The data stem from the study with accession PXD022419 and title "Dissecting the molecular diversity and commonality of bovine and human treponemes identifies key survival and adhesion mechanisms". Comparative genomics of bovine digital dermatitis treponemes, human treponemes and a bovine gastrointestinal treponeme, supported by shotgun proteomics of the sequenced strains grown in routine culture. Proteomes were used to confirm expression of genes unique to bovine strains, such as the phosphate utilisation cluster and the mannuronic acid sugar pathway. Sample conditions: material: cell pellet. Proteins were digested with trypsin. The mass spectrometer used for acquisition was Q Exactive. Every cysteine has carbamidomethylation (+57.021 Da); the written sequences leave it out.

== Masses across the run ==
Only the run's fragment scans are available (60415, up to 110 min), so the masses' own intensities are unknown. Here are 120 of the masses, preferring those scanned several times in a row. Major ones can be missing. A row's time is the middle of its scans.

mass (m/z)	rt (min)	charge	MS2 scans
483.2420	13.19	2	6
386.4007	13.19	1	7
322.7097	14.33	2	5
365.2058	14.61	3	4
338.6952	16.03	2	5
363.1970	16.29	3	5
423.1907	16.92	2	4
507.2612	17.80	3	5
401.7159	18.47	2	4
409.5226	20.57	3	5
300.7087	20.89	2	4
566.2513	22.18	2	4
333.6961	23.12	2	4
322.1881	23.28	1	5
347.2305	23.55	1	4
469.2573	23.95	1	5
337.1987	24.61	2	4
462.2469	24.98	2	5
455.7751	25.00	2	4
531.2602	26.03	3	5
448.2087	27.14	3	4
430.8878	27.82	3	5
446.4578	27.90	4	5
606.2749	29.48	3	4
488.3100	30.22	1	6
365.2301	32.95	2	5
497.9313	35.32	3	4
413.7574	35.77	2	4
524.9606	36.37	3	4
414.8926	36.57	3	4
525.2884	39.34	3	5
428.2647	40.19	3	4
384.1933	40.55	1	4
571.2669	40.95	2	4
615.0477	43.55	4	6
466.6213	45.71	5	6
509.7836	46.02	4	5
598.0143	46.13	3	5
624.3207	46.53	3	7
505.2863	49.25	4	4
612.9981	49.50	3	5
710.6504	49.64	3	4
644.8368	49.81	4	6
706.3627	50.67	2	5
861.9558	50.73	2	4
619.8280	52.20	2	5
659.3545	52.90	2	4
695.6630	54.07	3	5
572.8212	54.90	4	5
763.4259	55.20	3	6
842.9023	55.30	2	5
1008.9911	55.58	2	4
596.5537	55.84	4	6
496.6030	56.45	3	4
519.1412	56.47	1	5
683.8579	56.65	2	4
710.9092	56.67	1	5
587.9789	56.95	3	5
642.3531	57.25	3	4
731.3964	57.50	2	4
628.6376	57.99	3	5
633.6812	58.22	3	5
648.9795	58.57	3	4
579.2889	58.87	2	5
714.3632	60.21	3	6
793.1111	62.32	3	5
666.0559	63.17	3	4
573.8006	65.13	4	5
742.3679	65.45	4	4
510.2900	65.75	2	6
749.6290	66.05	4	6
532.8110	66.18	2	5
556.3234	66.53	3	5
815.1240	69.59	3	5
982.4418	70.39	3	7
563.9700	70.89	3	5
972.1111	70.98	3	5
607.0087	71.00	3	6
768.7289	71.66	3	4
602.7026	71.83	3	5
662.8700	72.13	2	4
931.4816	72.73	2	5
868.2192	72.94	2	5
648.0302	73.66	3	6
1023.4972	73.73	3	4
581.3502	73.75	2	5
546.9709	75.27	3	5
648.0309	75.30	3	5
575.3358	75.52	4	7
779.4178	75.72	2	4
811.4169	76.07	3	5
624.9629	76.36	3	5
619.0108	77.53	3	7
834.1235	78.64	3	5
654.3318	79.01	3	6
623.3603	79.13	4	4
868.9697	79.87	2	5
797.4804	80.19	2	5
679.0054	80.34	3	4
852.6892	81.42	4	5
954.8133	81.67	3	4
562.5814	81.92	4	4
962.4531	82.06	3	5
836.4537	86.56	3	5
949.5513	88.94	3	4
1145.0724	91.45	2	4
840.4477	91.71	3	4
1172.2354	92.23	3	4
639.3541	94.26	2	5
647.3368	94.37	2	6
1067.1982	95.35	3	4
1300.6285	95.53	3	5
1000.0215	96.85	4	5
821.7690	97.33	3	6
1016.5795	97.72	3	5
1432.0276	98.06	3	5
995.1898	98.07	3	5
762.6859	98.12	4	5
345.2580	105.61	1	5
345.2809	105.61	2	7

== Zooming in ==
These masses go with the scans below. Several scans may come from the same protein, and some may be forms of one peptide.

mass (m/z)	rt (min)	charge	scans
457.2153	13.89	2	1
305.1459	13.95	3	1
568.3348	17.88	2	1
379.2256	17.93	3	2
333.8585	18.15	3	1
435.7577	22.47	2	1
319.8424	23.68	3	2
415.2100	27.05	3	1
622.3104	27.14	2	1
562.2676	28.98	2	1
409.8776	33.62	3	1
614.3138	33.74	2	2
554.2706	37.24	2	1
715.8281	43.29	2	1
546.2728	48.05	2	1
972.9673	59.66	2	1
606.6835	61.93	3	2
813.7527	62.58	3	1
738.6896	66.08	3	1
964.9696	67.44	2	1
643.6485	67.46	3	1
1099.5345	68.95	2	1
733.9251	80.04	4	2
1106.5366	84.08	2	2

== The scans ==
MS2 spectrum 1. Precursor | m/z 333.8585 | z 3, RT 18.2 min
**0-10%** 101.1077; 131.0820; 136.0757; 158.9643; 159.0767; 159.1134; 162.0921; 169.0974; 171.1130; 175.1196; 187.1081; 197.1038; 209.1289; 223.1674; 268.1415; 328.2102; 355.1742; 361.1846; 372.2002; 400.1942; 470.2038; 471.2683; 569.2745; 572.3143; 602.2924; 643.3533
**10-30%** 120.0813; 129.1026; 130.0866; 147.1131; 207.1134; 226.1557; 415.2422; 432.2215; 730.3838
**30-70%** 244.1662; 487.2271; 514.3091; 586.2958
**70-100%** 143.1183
Top hit: GIVSAGRDPK - 0.99
Fragment assignments:
imm. K: 101.1077
y1-H2O: 129.1026
y1-NH3: 130.0866
internal-SA-CO: 131.0820
a2: 143.1183
y1: 147.1131
internal-SA: 159.0767
internal-VS-CO: 159.1134
internal-VS-H2O: 169.0974
b2: 171.1130
internal-VS: 187.1081
y2-H2O: 226.1557
y2: 244.1662
internal-SAGR: 372.2002
internal-AGRD: 400.1942
y5: 572.3143
y6: 643.3533
y7: 730.3838

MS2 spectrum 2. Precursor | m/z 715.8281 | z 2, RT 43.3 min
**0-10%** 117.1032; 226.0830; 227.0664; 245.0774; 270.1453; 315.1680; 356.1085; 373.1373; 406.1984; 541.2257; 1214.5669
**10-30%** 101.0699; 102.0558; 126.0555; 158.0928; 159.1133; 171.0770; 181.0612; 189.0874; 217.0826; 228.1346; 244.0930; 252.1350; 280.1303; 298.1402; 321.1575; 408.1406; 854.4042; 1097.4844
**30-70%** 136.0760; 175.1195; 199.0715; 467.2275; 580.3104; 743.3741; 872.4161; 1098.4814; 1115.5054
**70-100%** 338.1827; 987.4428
Top hit: ESVQDEYIEYR - 0.99
Fragment assignments:
imm. Q: 101.0699
a1: 102.0558
imm. Y: 136.0760
y1-NH3: 158.0928
y1: 175.1195
a2: 189.0874
b2-H2O: 199.0715
b2: 217.0826
internal-DE-H2O: 227.0664
internal-VQ: 228.1346
internal-QD: 244.0930
internal-DE: 245.0774
b3-H2O: 298.1402
internal-SVQ: 315.1680
y2-NH3: 321.1575
y2: 338.1827
internal-QDE: 373.1373
internal-EYI: 406.1984
internal-DEY: 408.1406
y3: 467.2275
b5-H2O: 541.2257
y4: 580.3104
y5: 743.3741
y6-H2O: 854.4042
y6: 872.4161
y7: 987.4428
y8-H2O: 1097.4844
y8-NH3: 1098.4814
y8: 1115.5054
y9: 1214.5669

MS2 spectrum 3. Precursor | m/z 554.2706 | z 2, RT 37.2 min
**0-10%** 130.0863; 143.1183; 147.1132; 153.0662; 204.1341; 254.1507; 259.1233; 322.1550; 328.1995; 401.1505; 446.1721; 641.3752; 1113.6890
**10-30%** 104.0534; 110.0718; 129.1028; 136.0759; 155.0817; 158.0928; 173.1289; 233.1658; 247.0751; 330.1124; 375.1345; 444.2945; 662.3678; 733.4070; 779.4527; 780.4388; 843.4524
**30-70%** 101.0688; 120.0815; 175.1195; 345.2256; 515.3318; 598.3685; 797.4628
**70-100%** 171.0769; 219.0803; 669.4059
Top hit: DMQAM[+15.9949]AVGLR - 0.99
Fragment assignments:
imm. M: 104.0534
y1-NH3: 158.0928
y1: 175.1195
a2: 219.0803
b2: 247.0751
y3-NH3: 328.1995
y3: 345.2256
b3: 375.1345
y4: 444.2945
b4: 446.1721
y5: 515.3318
y6-CH4SO: 598.3685
y6: 662.3678
y7-CH4SO: 669.4059
y7: 733.4070
y8-CH4SO: 797.4628

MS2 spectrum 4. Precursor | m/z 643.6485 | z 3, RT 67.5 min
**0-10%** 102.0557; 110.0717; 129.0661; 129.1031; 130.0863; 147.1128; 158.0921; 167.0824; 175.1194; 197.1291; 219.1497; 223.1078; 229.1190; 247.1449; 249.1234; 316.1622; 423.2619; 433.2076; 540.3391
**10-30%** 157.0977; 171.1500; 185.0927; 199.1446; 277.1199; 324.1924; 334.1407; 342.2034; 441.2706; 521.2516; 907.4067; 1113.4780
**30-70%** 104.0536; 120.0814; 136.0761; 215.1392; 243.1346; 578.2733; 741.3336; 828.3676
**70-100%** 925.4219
Top hit: EIVVVFEGMPSYGGMTGR - 0.99
Fragment assignments:
a1: 102.0557
imm. M: 104.0536
imm. F: 120.0814
imm. Y: 136.0761
internal-PS-CO: 157.0977
y1-NH3: 158.0921
internal-PS-H2O: 167.0824
internal-VV-CO: 171.1500
y1: 175.1194
internal-PS: 185.0927
internal-VV: 199.1446
a2: 215.1392
internal-VF-CO: 219.1497
b2: 243.1346
internal-VF: 247.1449
internal-FE-CO: 249.1234
internal-FE: 277.1199
y3-NH3: 316.1622
b3-H2O: 324.1924
internal-FEG: 334.1407
b3: 342.2034
b4-H2O: 423.2619
internal-VFEG: 433.2076
b4: 441.2706
y5: 521.2516
b5: 540.3391
y6: 578.2733
y7: 741.3336
y8: 828.3676
y9-H2O: 907.4067
y9: 925.4219
y11: 1113.4780

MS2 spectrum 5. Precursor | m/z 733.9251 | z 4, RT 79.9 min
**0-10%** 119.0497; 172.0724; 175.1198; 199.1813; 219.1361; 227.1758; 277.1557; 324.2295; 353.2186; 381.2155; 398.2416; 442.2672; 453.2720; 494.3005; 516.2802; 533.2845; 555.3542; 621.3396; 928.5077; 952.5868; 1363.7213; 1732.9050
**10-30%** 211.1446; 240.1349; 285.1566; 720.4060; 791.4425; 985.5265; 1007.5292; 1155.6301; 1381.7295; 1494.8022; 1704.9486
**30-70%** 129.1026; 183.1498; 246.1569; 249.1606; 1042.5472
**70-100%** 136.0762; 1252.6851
Top hit: YLGNLLLAEKIPIIEPIGGHAVFLDAR - 0.99
Fragment assignments:
imm. Y: 136.0762
internal-GN: 172.0724
y1: 175.1198
internal-IP-CO: 183.1498
internal-LL-CO: 199.1813
internal-IP: 211.1446
internal-LL: 227.1758
y2: 246.1569
a2: 249.1606
b2: 277.1557
internal-LGN: 285.1566
internal-IPI: 324.2295
internal-LGNL: 398.2416
internal-LAEK: 442.2672
internal-PIIE: 453.2720
internal-PIGGHA: 533.2845
y5: 621.3396
y6: 720.4060
y7: 791.4425
y8: 928.5077
y9: 985.5265
y10: 1042.5472
y11: 1155.6301
y12: 1252.6851
y13-H2O: 1363.7213
y13: 1381.7295
y14: 1494.8022
y16: 1704.9486

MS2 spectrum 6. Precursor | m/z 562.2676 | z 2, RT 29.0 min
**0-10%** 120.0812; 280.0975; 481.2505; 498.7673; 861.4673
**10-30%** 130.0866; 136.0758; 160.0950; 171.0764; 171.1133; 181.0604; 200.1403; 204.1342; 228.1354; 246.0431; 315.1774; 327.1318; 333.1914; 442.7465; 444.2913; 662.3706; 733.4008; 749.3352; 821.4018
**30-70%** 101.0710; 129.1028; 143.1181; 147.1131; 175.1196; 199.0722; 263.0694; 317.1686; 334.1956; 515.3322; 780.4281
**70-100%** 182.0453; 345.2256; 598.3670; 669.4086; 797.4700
Relative to scan 3, the neutral mass is about 15.99 Da heavier. Recurring here: that scan's y1, y3, y4, y5, y6 and y7. Moved by the same mass: scan 3's b2 to 263.0694.
Top hit: DM[+15.9949]QAM[+15.9949]AVGLR - 0.99
Fragment assignments:
imm. Q: 101.0710
y1: 175.1196
b2-CH4SO: 199.0722
internal-AVG: 228.1354
b2: 263.0694
b3-CH4SO: 327.1318
y3: 345.2256
y4: 444.2913
y5: 515.3322
y6-CH4SO: 598.3670
y6: 662.3706
y7-CH4SO: 669.4086
y7: 733.4008
y8-CH4SO: 797.4700
y8: 861.4673

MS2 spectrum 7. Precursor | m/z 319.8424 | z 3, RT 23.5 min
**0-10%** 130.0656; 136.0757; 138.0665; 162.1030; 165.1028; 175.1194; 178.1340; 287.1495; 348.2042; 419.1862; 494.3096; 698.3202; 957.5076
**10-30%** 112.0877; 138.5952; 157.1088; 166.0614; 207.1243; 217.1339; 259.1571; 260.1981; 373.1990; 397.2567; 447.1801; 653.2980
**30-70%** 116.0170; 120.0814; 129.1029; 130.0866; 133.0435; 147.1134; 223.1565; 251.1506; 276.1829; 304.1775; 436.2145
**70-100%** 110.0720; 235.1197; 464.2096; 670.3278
Top hit: RFCPHLK - 0.99
Fragment assignments:
imm. H: 110.0720
imm. R-NH3: 112.0877
imm. F: 120.0814
y1-H2O: 129.1029
y1-NH3: 130.0866
imm. C(cam): 133.0435
y1: 147.1134
internal-PH-CO: 207.1243
internal-HL-CO: 223.1565
internal-PH: 235.1197
internal-HL: 251.1506
y2: 260.1981
a2: 276.1829
b2-NH3: 287.1495
b2: 304.1775
internal-PHL: 348.2042
y3: 397.2567
a3: 436.2145
b3-NH3: 447.1801
b3: 464.2096
y4: 494.3096
a5: 670.3278
b5: 698.3202
prec: 957.5076

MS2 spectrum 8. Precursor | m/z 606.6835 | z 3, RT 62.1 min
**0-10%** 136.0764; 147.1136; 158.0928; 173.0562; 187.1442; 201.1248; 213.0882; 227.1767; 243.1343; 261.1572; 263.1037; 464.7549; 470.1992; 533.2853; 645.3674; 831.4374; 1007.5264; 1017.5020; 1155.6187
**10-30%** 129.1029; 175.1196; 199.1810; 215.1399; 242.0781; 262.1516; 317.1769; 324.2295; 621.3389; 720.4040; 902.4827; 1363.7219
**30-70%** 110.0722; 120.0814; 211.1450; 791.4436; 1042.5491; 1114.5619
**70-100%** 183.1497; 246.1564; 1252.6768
Against scan 5, this peptide measures about 1114.64 Da lighter. Recurring here: scan 5's y1, y2, y5, y6, y7, y10, y11 and y12.
Top hit: IPIIEPIGGHAVFLDAR - 0.99
Fragment assignments:
imm. H: 110.0722
imm. F: 120.0814
y1-NH3: 158.0928
y1: 175.1196
a2: 183.1497
internal-II-CO: 199.1810
b2: 211.1450
internal-IE-CO: 215.1399
internal-II: 227.1767
internal-IE: 243.1343
y2: 246.1564
b3: 324.2295
y8++: 464.7549
internal-PIGGHA: 533.2853
y5: 621.3389
y6: 720.4040
y7: 791.4436
y10: 1042.5491
y11: 1155.6187
y12: 1252.6768
y13-H2O: 1363.7219

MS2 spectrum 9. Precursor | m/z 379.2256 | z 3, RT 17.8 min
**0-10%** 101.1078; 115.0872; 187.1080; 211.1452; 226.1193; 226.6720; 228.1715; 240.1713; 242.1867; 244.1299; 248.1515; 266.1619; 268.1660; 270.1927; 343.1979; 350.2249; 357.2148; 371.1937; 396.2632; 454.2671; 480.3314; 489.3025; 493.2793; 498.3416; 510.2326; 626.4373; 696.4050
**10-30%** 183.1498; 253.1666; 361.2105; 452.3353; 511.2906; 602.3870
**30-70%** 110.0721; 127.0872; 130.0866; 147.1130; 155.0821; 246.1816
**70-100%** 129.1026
Top hit: HKEDIRPLK - 0.90
Fragment assignments:
imm. K: 101.1078
imm. H: 110.0721
y1-H2O: 129.1026
y1-NH3: 130.0866
y1: 147.1130
y2-H2O: 242.1867
b2-H2O: 248.1515
b2: 266.1619
internal-IRPL: 480.3314
b4: 510.2326
y5: 626.4373
Another precursor seems to contribute: GPLKDVK, 2+, precursor 378.74. Ions: b2 155.0821, y2 246.1816, b3 268.1660, y3 361.2105, b4 396.2632, y4 489.3025, b5 511.2906, y5 602.3870

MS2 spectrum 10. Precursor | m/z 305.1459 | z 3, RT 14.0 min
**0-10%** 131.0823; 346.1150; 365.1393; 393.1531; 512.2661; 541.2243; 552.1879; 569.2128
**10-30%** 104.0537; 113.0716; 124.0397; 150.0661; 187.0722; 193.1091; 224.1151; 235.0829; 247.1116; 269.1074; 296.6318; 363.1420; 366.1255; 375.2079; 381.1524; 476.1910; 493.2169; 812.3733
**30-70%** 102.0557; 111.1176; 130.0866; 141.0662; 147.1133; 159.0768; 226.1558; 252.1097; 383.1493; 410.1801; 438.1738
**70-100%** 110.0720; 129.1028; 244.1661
Top hit: TGENHMPK - 0.99
Fragment assignments:
imm. E: 102.0557
imm. M: 104.0537
imm. H: 110.0720
y1-H2O: 129.1028
y1-NH3: 130.0866
a2: 131.0823
b2-H2O: 141.0662
y1: 147.1133
b2: 159.0768
internal-GE: 187.0722
internal-NH-CO: 224.1151
y2-H2O: 226.1558
y2: 244.1661
internal-NH: 252.1097
internal-HM: 269.1074
internal-ENH-H2O: 363.1420
y3: 375.2079
internal-ENH: 381.1524
internal-NHM: 383.1493
internal-GENH: 438.1738
y4: 512.2661
y7: 812.3733

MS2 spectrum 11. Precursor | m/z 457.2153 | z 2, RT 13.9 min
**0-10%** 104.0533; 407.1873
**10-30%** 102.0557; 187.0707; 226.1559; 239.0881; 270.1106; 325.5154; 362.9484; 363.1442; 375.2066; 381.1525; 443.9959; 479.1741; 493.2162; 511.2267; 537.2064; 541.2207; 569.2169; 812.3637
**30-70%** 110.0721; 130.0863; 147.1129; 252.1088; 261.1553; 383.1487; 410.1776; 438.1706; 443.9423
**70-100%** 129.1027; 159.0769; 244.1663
The same neutral mass as scan 10, in a different charge state and at about the same time. Shared peaks include that scan's b2, y1, y2, y3 and y7.
Top hit: TGENHMPK - 0.99
Fragment assignments:
imm. E: 102.0557
imm. M: 104.0533
imm. H: 110.0721
y1-H2O: 129.1027
y1-NH3: 130.0863
y1: 147.1129
b2: 159.0769
y2-H2O: 226.1559
y2: 244.1663
b5++: 270.1106
internal-ENH-H2O: 363.1442
y3: 375.2066
internal-ENH: 381.1525
internal-NHM: 383.1487
internal-GENH: 438.1706
y7: 812.3637

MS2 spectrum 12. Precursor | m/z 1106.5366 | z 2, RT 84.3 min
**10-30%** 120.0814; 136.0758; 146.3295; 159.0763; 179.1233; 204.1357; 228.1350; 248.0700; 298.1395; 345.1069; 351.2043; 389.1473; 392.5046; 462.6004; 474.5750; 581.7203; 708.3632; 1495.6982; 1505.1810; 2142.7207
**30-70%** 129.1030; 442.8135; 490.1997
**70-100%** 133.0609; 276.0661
Top hit: DCITNIGGFLALNDDELFGK - 0.90
Fragment assignments:
imm. F: 120.0814
y1-H2O: 129.1030
y2: 204.1357
internal-IGG: 228.1350
a2: 248.0700
b2: 276.0661
internal-NDD: 345.1069
y3: 351.2043
b3: 389.1473
b4: 490.1997
y6: 708.3632

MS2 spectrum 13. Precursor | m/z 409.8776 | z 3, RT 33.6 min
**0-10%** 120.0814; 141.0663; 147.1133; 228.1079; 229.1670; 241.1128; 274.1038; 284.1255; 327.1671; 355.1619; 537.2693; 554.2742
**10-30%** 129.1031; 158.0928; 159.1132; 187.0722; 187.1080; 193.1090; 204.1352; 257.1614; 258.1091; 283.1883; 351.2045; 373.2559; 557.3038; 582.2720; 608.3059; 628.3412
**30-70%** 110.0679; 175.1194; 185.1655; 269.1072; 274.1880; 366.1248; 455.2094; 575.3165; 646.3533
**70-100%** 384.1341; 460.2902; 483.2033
Top hit: HMDVVADSVVR - 0.99
Fragment assignments:
y1-NH3: 158.0928
internal-SV-CO: 159.1132
y1: 175.1194
internal-AD: 187.0722
internal-SV: 187.1080
a2: 241.1128
y2-NH3: 257.1614
b2: 269.1072
internal-ADS: 274.1038
y2: 274.1880
b3-H2O: 366.1248
y3: 373.2559
b3: 384.1341
a4: 455.2094
y4: 460.2902
b4: 483.2033
y10-NH3++: 537.2693
a5: 554.2742
y5-H2O: 557.3038
y5: 575.3165
b5: 582.2720
y6-H2O: 628.3412
y6: 646.3533

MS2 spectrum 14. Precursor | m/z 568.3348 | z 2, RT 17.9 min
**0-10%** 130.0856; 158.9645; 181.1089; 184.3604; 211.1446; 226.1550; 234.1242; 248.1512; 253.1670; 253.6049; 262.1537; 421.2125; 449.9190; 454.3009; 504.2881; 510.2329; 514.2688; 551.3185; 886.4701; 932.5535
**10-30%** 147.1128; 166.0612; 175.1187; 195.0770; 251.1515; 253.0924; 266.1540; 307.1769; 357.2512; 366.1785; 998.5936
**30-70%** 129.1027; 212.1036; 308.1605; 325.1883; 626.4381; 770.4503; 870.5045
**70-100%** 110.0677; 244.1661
The same neutral mass as scan 9, at another charge and at about the same time. Recurring here: scan 9's b4, y1 and y5.
Top hit: HKEDIRPLK - 0.99
Fragment assignments:
y1-H2O: 129.1027
y1-NH3: 130.0856
y1: 147.1128
b2-H2O: 248.1512
y3: 357.2512
b4: 510.2329
y5: 626.4381
y7: 870.5045
y8: 998.5936

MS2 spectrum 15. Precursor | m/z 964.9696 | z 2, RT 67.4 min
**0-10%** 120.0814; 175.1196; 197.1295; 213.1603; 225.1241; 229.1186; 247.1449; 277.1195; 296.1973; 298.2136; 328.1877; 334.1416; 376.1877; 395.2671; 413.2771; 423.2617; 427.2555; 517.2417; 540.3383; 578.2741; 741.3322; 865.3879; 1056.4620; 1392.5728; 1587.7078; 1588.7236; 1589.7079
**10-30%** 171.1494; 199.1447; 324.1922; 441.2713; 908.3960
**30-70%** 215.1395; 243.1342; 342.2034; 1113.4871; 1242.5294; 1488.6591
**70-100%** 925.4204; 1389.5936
Same neutral mass as scan 4, in a different charge state and at about the same time. The peaks in common include scan 4's b3, b4, b5, y1, y6, y7, y9 and y11.
Top hit: EIVVVFEGMPSYGGMTGR - 0.99
Fragment assignments:
imm. F: 120.0814
internal-VV-CO: 171.1494
y1: 175.1196
internal-VV: 199.1447
internal-IV: 213.1603
a2: 215.1395
b2-H2O: 225.1241
b2: 243.1342
internal-VF: 247.1449
internal-FE: 277.1195
internal-VVV: 298.2136
b3-H2O: 324.1922
internal-FEG: 334.1416
b3: 342.2034
internal-VFE: 376.1877
a4: 413.2771
b4-H2O: 423.2617
b4: 441.2713
b5: 540.3383
y6: 578.2741
y7: 741.3322
y9-NH3: 908.3960
y9: 925.4204
y10: 1056.4620
y11: 1113.4871
y12: 1242.5294
y13: 1389.5936
y14: 1488.6591
y15: 1587.7078
y15 isotope: 1588.7236

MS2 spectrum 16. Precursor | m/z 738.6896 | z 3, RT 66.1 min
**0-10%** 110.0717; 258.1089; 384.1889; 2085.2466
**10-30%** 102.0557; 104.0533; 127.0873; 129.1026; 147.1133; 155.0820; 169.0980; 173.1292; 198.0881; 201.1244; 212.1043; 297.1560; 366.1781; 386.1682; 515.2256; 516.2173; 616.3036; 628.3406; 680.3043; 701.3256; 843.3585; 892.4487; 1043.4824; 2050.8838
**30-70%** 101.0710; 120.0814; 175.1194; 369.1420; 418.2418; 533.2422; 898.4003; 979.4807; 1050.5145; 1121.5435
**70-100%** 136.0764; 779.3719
Top hit: QEQFPAQSLAASLYM[+15.9949]DSGVR - 0.90
Fragment assignments:
a1: 101.0710
imm. E: 102.0557
imm. M: 104.0533
imm. F: 120.0814
imm. Y: 136.0764
internal-PA: 169.0980
internal-SL-CO: 173.1292
y1: 175.1194
internal-SL: 201.1244
b2: 258.1089
internal-PAQ: 297.1560
b3-NH3: 369.1420
internal-PAQS: 384.1889
b3: 386.1682
y4: 418.2418
b4-H2O: 515.2256
b4: 533.2422
y6-CH4SO: 616.3036
y6: 680.3043
b6: 701.3256
y7-CH4SO: 779.3719
y8-CH4SO: 892.4487
b8-H2O: 898.4003
y9-CH4SO: 979.4807
y9: 1043.4824

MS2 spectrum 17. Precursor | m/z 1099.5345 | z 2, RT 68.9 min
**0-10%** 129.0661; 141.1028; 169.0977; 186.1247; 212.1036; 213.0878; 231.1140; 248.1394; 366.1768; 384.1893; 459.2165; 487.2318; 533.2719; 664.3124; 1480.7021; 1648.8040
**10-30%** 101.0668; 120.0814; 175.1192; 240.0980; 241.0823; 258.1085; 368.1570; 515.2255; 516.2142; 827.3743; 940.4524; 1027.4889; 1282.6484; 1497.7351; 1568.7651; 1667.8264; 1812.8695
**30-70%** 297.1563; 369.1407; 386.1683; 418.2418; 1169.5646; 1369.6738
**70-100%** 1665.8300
Relative to scan 16, the neutral mass is about 15.99 Da lighter. The peaks in common include that scan's b2, b3, y1 and y4. Moved by the same mass: that scan's y6 to 664.3124, y9 to 1027.4889.
Top hit: QEQFPAQSLAASLYMDSGVR - 0.99
Fragment assignments:
imm. F: 120.0814
internal-PA-CO: 141.1028
internal-PA: 169.0977
y1: 175.1192
b2-H2O: 240.0980
b2-NH3: 241.0823
b2: 258.1085
internal-PAQ: 297.1563
b3-H2O: 368.1570
b3-NH3: 369.1407
internal-PAQS: 384.1893
b3: 386.1683
y4: 418.2418
b4-H2O: 515.2255
b4-NH3: 516.2142
y5: 533.2719
y6: 664.3124
y7: 827.3743
y8: 940.4524
y9: 1027.4889
y11: 1169.5646
y12: 1282.6484
y13: 1369.6738
y14-NH3: 1480.7021
y14: 1497.7351
y15: 1568.7651
y16-NH3: 1648.8040
y16: 1665.8300

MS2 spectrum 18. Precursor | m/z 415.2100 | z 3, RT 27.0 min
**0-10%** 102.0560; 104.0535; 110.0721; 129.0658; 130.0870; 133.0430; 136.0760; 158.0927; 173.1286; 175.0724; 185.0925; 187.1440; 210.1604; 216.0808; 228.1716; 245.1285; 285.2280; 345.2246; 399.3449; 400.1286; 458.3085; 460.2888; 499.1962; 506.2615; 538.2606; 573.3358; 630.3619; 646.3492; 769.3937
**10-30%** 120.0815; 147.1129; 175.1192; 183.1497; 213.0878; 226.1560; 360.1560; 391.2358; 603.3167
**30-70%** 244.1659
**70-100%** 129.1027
Compared with scan 13, this peptide measures about 16.00 Da heavier. Recurring here: scan 13's y1, y4 and y6. Moved by the same mass: scan 13's b3 to 400.1286, b4 to 499.1962.
Top hit: HM[+15.9949]DVVADSVVR - 0.90
Fragment assignments:
imm. M: 104.0535
imm. H: 110.0721
y1-NH3: 158.0927
y1: 175.1192
b3: 400.1286
y4: 460.2888
b4: 499.1962
y6: 646.3492

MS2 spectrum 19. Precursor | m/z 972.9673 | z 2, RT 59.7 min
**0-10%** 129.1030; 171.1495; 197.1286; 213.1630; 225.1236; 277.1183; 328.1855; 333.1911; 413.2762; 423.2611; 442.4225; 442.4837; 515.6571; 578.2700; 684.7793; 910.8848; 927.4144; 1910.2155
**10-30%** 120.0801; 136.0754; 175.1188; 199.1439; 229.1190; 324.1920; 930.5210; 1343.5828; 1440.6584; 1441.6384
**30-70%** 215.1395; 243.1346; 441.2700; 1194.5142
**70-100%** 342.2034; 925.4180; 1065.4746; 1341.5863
Compared with scan 15, the neutral mass is about 16.00 Da heavier. The peaks in common include scan 15's b2, b3, b4, y1, y6 and y9.
Top hit: EIVVVFEGM[+15.9949]PSYGGMTGR - 0.90
Fragment assignments:
imm. F: 120.0801
imm. Y: 136.0754
internal-VV-CO: 171.1495
y1: 175.1188
internal-VV: 199.1439
a2: 215.1395
b2-H2O: 225.1236
b2: 243.1346
internal-FE: 277.1183
b3-H2O: 324.1920
y3: 333.1911
b3: 342.2034
a4: 413.2762
b4-H2O: 423.2611
b4: 441.2700
y6: 578.2700
y9: 925.4180
y11-CH4SO: 1065.4746
y12-CH4SO: 1194.5142
y13-CH4SO: 1341.5863
y14-CH4SO: 1440.6584

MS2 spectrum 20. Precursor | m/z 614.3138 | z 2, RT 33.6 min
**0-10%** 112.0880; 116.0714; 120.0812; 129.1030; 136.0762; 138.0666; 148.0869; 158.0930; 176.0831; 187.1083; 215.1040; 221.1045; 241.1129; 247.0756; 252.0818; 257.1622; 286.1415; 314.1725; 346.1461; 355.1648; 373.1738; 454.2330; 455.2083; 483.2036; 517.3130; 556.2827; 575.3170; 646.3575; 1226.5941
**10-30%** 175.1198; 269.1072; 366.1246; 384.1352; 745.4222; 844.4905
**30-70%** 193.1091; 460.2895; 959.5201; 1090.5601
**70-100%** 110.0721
The same neutral mass as scan 13, at another charge and at about the same time. The peaks in common include scan 13's b2, b3, b4, y1, y4, y5 and y6.
Top hit: HMDVVADSVVR - 0.99
Fragment assignments:
imm. H: 110.0721
imm. R-NH3: 112.0880
y1-NH3: 158.0930
y1: 175.1198
internal-SV: 187.1083
internal-DV: 215.1040
a2: 241.1129
internal-MD: 247.0756
y2-NH3: 257.1622
b2: 269.1072
internal-VAD: 286.1415
internal-DVV: 314.1725
internal-MDV: 346.1461
b3-H2O: 366.1246
internal-VADS: 373.1738
b3: 384.1352
a4: 455.2083
y4: 460.2895
b4: 483.2036
y5: 575.3170
y6: 646.3575
y7: 745.4222
y8: 844.4905
y9: 959.5201
y10: 1090.5601

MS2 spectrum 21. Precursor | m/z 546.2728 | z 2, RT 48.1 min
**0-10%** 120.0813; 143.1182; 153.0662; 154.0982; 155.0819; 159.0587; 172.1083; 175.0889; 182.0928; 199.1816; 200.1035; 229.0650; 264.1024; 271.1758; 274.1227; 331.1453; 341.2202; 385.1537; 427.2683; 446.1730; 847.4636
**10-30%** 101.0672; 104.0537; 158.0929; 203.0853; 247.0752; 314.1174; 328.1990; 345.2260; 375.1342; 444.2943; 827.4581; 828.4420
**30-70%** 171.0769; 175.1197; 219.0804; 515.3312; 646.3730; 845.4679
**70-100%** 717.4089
Compared with scan 3, the neutral mass is about 16.00 Da lighter. Shared peaks include that scan's b2, b3, b4, y1, y3, y4 and y5. Moved by the same mass: that scan's y6 to 646.3730, y7 to 717.4089.
Top hit: DMQAMAVGLR - 0.99
Fragment assignments:
imm. M: 104.0537
y1-NH3: 158.0929
internal-QA-CO: 172.1083
internal-AM-CO: 175.0889
y1: 175.1197
internal-QA: 200.1035
internal-AM: 203.0853
a2: 219.0804
b2-H2O: 229.0650
b2: 247.0752
y2-NH3: 271.1758
internal-AMA: 274.1227
y3-NH3: 328.1990
internal-MQA: 331.1453
internal-AVGL: 341.2202
y3: 345.2260
b3: 375.1342
y4-NH3: 427.2683
y4: 444.2943
b4: 446.1730
y5: 515.3312
y6: 646.3730
y7: 717.4089
y8-NH3: 828.4420
y8: 845.4679

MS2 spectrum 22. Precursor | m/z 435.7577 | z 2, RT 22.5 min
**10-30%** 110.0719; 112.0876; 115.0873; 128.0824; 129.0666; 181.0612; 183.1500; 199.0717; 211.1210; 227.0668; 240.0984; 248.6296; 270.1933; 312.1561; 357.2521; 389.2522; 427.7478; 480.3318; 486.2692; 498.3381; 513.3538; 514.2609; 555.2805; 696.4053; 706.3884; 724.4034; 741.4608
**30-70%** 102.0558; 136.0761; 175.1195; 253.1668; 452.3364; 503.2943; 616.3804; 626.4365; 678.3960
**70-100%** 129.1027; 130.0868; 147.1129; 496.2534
Relative to scan 14, the neutral mass is about 265.15 Da lighter. The peaks in common include that scan's y1, y3 and y5.
Top hit: EDIRPLK - 0.99
Fragment assignments:
a1: 102.0558
imm. R-NH3: 112.0876
y1-H2O: 129.1027
y1-NH3: 130.0868
y1: 147.1129
b2-H2O: 227.0668
b4-H2O++: 248.6296
internal-IR: 270.1933
y3: 357.2521
internal-IRPL: 480.3318
a4: 486.2692
b4-H2O: 496.2534
y4: 513.3538
b4: 514.2609
y5: 626.4365
a6: 696.4053
b6-H2O: 706.3884
b6: 724.4034
y6: 741.4608

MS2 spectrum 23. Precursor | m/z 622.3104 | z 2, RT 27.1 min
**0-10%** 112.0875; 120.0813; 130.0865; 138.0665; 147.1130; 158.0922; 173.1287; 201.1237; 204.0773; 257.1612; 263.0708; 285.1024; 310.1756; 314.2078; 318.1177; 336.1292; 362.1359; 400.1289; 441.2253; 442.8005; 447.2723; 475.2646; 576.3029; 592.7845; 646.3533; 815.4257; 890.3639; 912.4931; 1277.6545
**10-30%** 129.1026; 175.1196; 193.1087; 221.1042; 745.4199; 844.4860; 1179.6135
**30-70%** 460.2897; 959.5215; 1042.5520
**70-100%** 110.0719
The same neutral mass as scan 18, in a different charge state and at about the same time. Shared peaks include that scan's b3, y1, y4 and y6.
Top hit: HM[+15.9949]DVVADSVVR - 0.99
Fragment assignments:
imm. H: 110.0719
imm. R-NH3: 112.0875
y1-NH3: 158.0922
y1: 175.1196
b2-CH4SO: 221.1042
y2-NH3: 257.1612
internal-M[+15.9949]D: 263.0708
b2: 285.1024
b3-CH4SO: 336.1292
internal-M[+15.9949]DV: 362.1359
b3: 400.1289
y4: 460.2897
y6: 646.3533
y7: 745.4199
y8: 844.4860
y9: 959.5215
y10-CH4SO: 1042.5520

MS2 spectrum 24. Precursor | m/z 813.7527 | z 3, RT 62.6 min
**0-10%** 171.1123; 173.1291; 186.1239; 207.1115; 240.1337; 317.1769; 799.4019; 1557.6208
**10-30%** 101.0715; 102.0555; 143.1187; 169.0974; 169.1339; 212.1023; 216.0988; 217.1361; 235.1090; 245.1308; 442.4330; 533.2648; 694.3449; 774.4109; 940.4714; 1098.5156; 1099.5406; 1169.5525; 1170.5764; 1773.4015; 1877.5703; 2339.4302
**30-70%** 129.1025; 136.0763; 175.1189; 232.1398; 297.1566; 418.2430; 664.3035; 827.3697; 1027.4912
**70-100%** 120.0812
Compared with scan 17, this peptide measures about 241.18 Da heavier. Shared peaks include that scan's y1, y4, y5, y6, y7, y8, y9 and y11.
Top hit: LKQEQFPAQSLAASLYMDSGVR - 0.99
Fragment assignments:
imm. Q: 101.0715
imm. E: 102.0555
imm. F: 120.0812
imm. Y: 136.0763
internal-PA: 169.0974
y1: 175.1189
internal-QS: 216.0988
internal-PAQ: 297.1566
y4: 418.2430
y5: 533.2648
y6: 664.3035
b6: 774.4109
y7: 827.3697
y8: 940.4714
y9: 1027.4912
y10: 1098.5156
y20++: 1099.5406
y11: 1169.5525

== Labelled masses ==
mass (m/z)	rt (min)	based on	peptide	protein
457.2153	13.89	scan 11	TGENHMPK	tpl
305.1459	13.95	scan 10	TGENHMPK	tpl
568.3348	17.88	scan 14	HKEDIRPLK	tpl
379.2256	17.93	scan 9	HKEDIRPLK	tpl
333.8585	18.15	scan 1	GIVSAGRDPK	tpl
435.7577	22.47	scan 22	EDIRPLK	tpl
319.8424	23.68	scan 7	RFCPHLK	tpl
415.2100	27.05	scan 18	HM[+15.9949]DVVADSVVR	tpl
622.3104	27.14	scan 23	HM[+15.9949]DVVADSVVR	tpl
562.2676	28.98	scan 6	DM[+15.9949]QAM[+15.9949]AVGLR	tpl
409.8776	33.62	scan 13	HMDVVADSVVR	tpl
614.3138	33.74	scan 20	HMDVVADSVVR	tpl
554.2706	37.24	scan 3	DMQAM[+15.9949]AVGLR	tpl
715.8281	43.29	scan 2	ESVQDEYIEYR	tpl
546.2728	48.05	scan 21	DMQAMAVGLR	tpl
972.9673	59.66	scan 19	EIVVVFEGM[+15.9949]PSYGGMTGR	tpl
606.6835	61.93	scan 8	IPIIEPIGGHAVFLDAR	tpl
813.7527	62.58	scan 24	LKQEQFPAQSLAASLYMDSGVR	tpl
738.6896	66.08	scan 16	QEQFPAQSLAASLYM[+15.9949]DSGVR	tpl
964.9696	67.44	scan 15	EIVVVFEGMPSYGGMTGR	tpl
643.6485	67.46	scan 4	EIVVVFEGMPSYGGMTGR	tpl
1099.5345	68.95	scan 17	QEQFPAQSLAASLYMDSGVR	tpl
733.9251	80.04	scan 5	YLGNLLLAEKIPIIEPIGGHAVFLDAR	tpl
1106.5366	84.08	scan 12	DCITNIGGFLALNDDELFGK	tpl

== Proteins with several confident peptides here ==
- Scans 1, 2, 3, 4, 5, 6, 7, 8, 9, 10, 11, 12, 13, 14, 15, 16, 17, 18, 19, 20, 21, 22, 23 and 24: 14 peptides of Tyrosine phenol-lyase (tpl, A0A0B7GY79, Treponema phagedenis). These scans cover residues 264-283, 286-324, 330-383, 388-405, 422-432 and 436-444 of its 463 residues.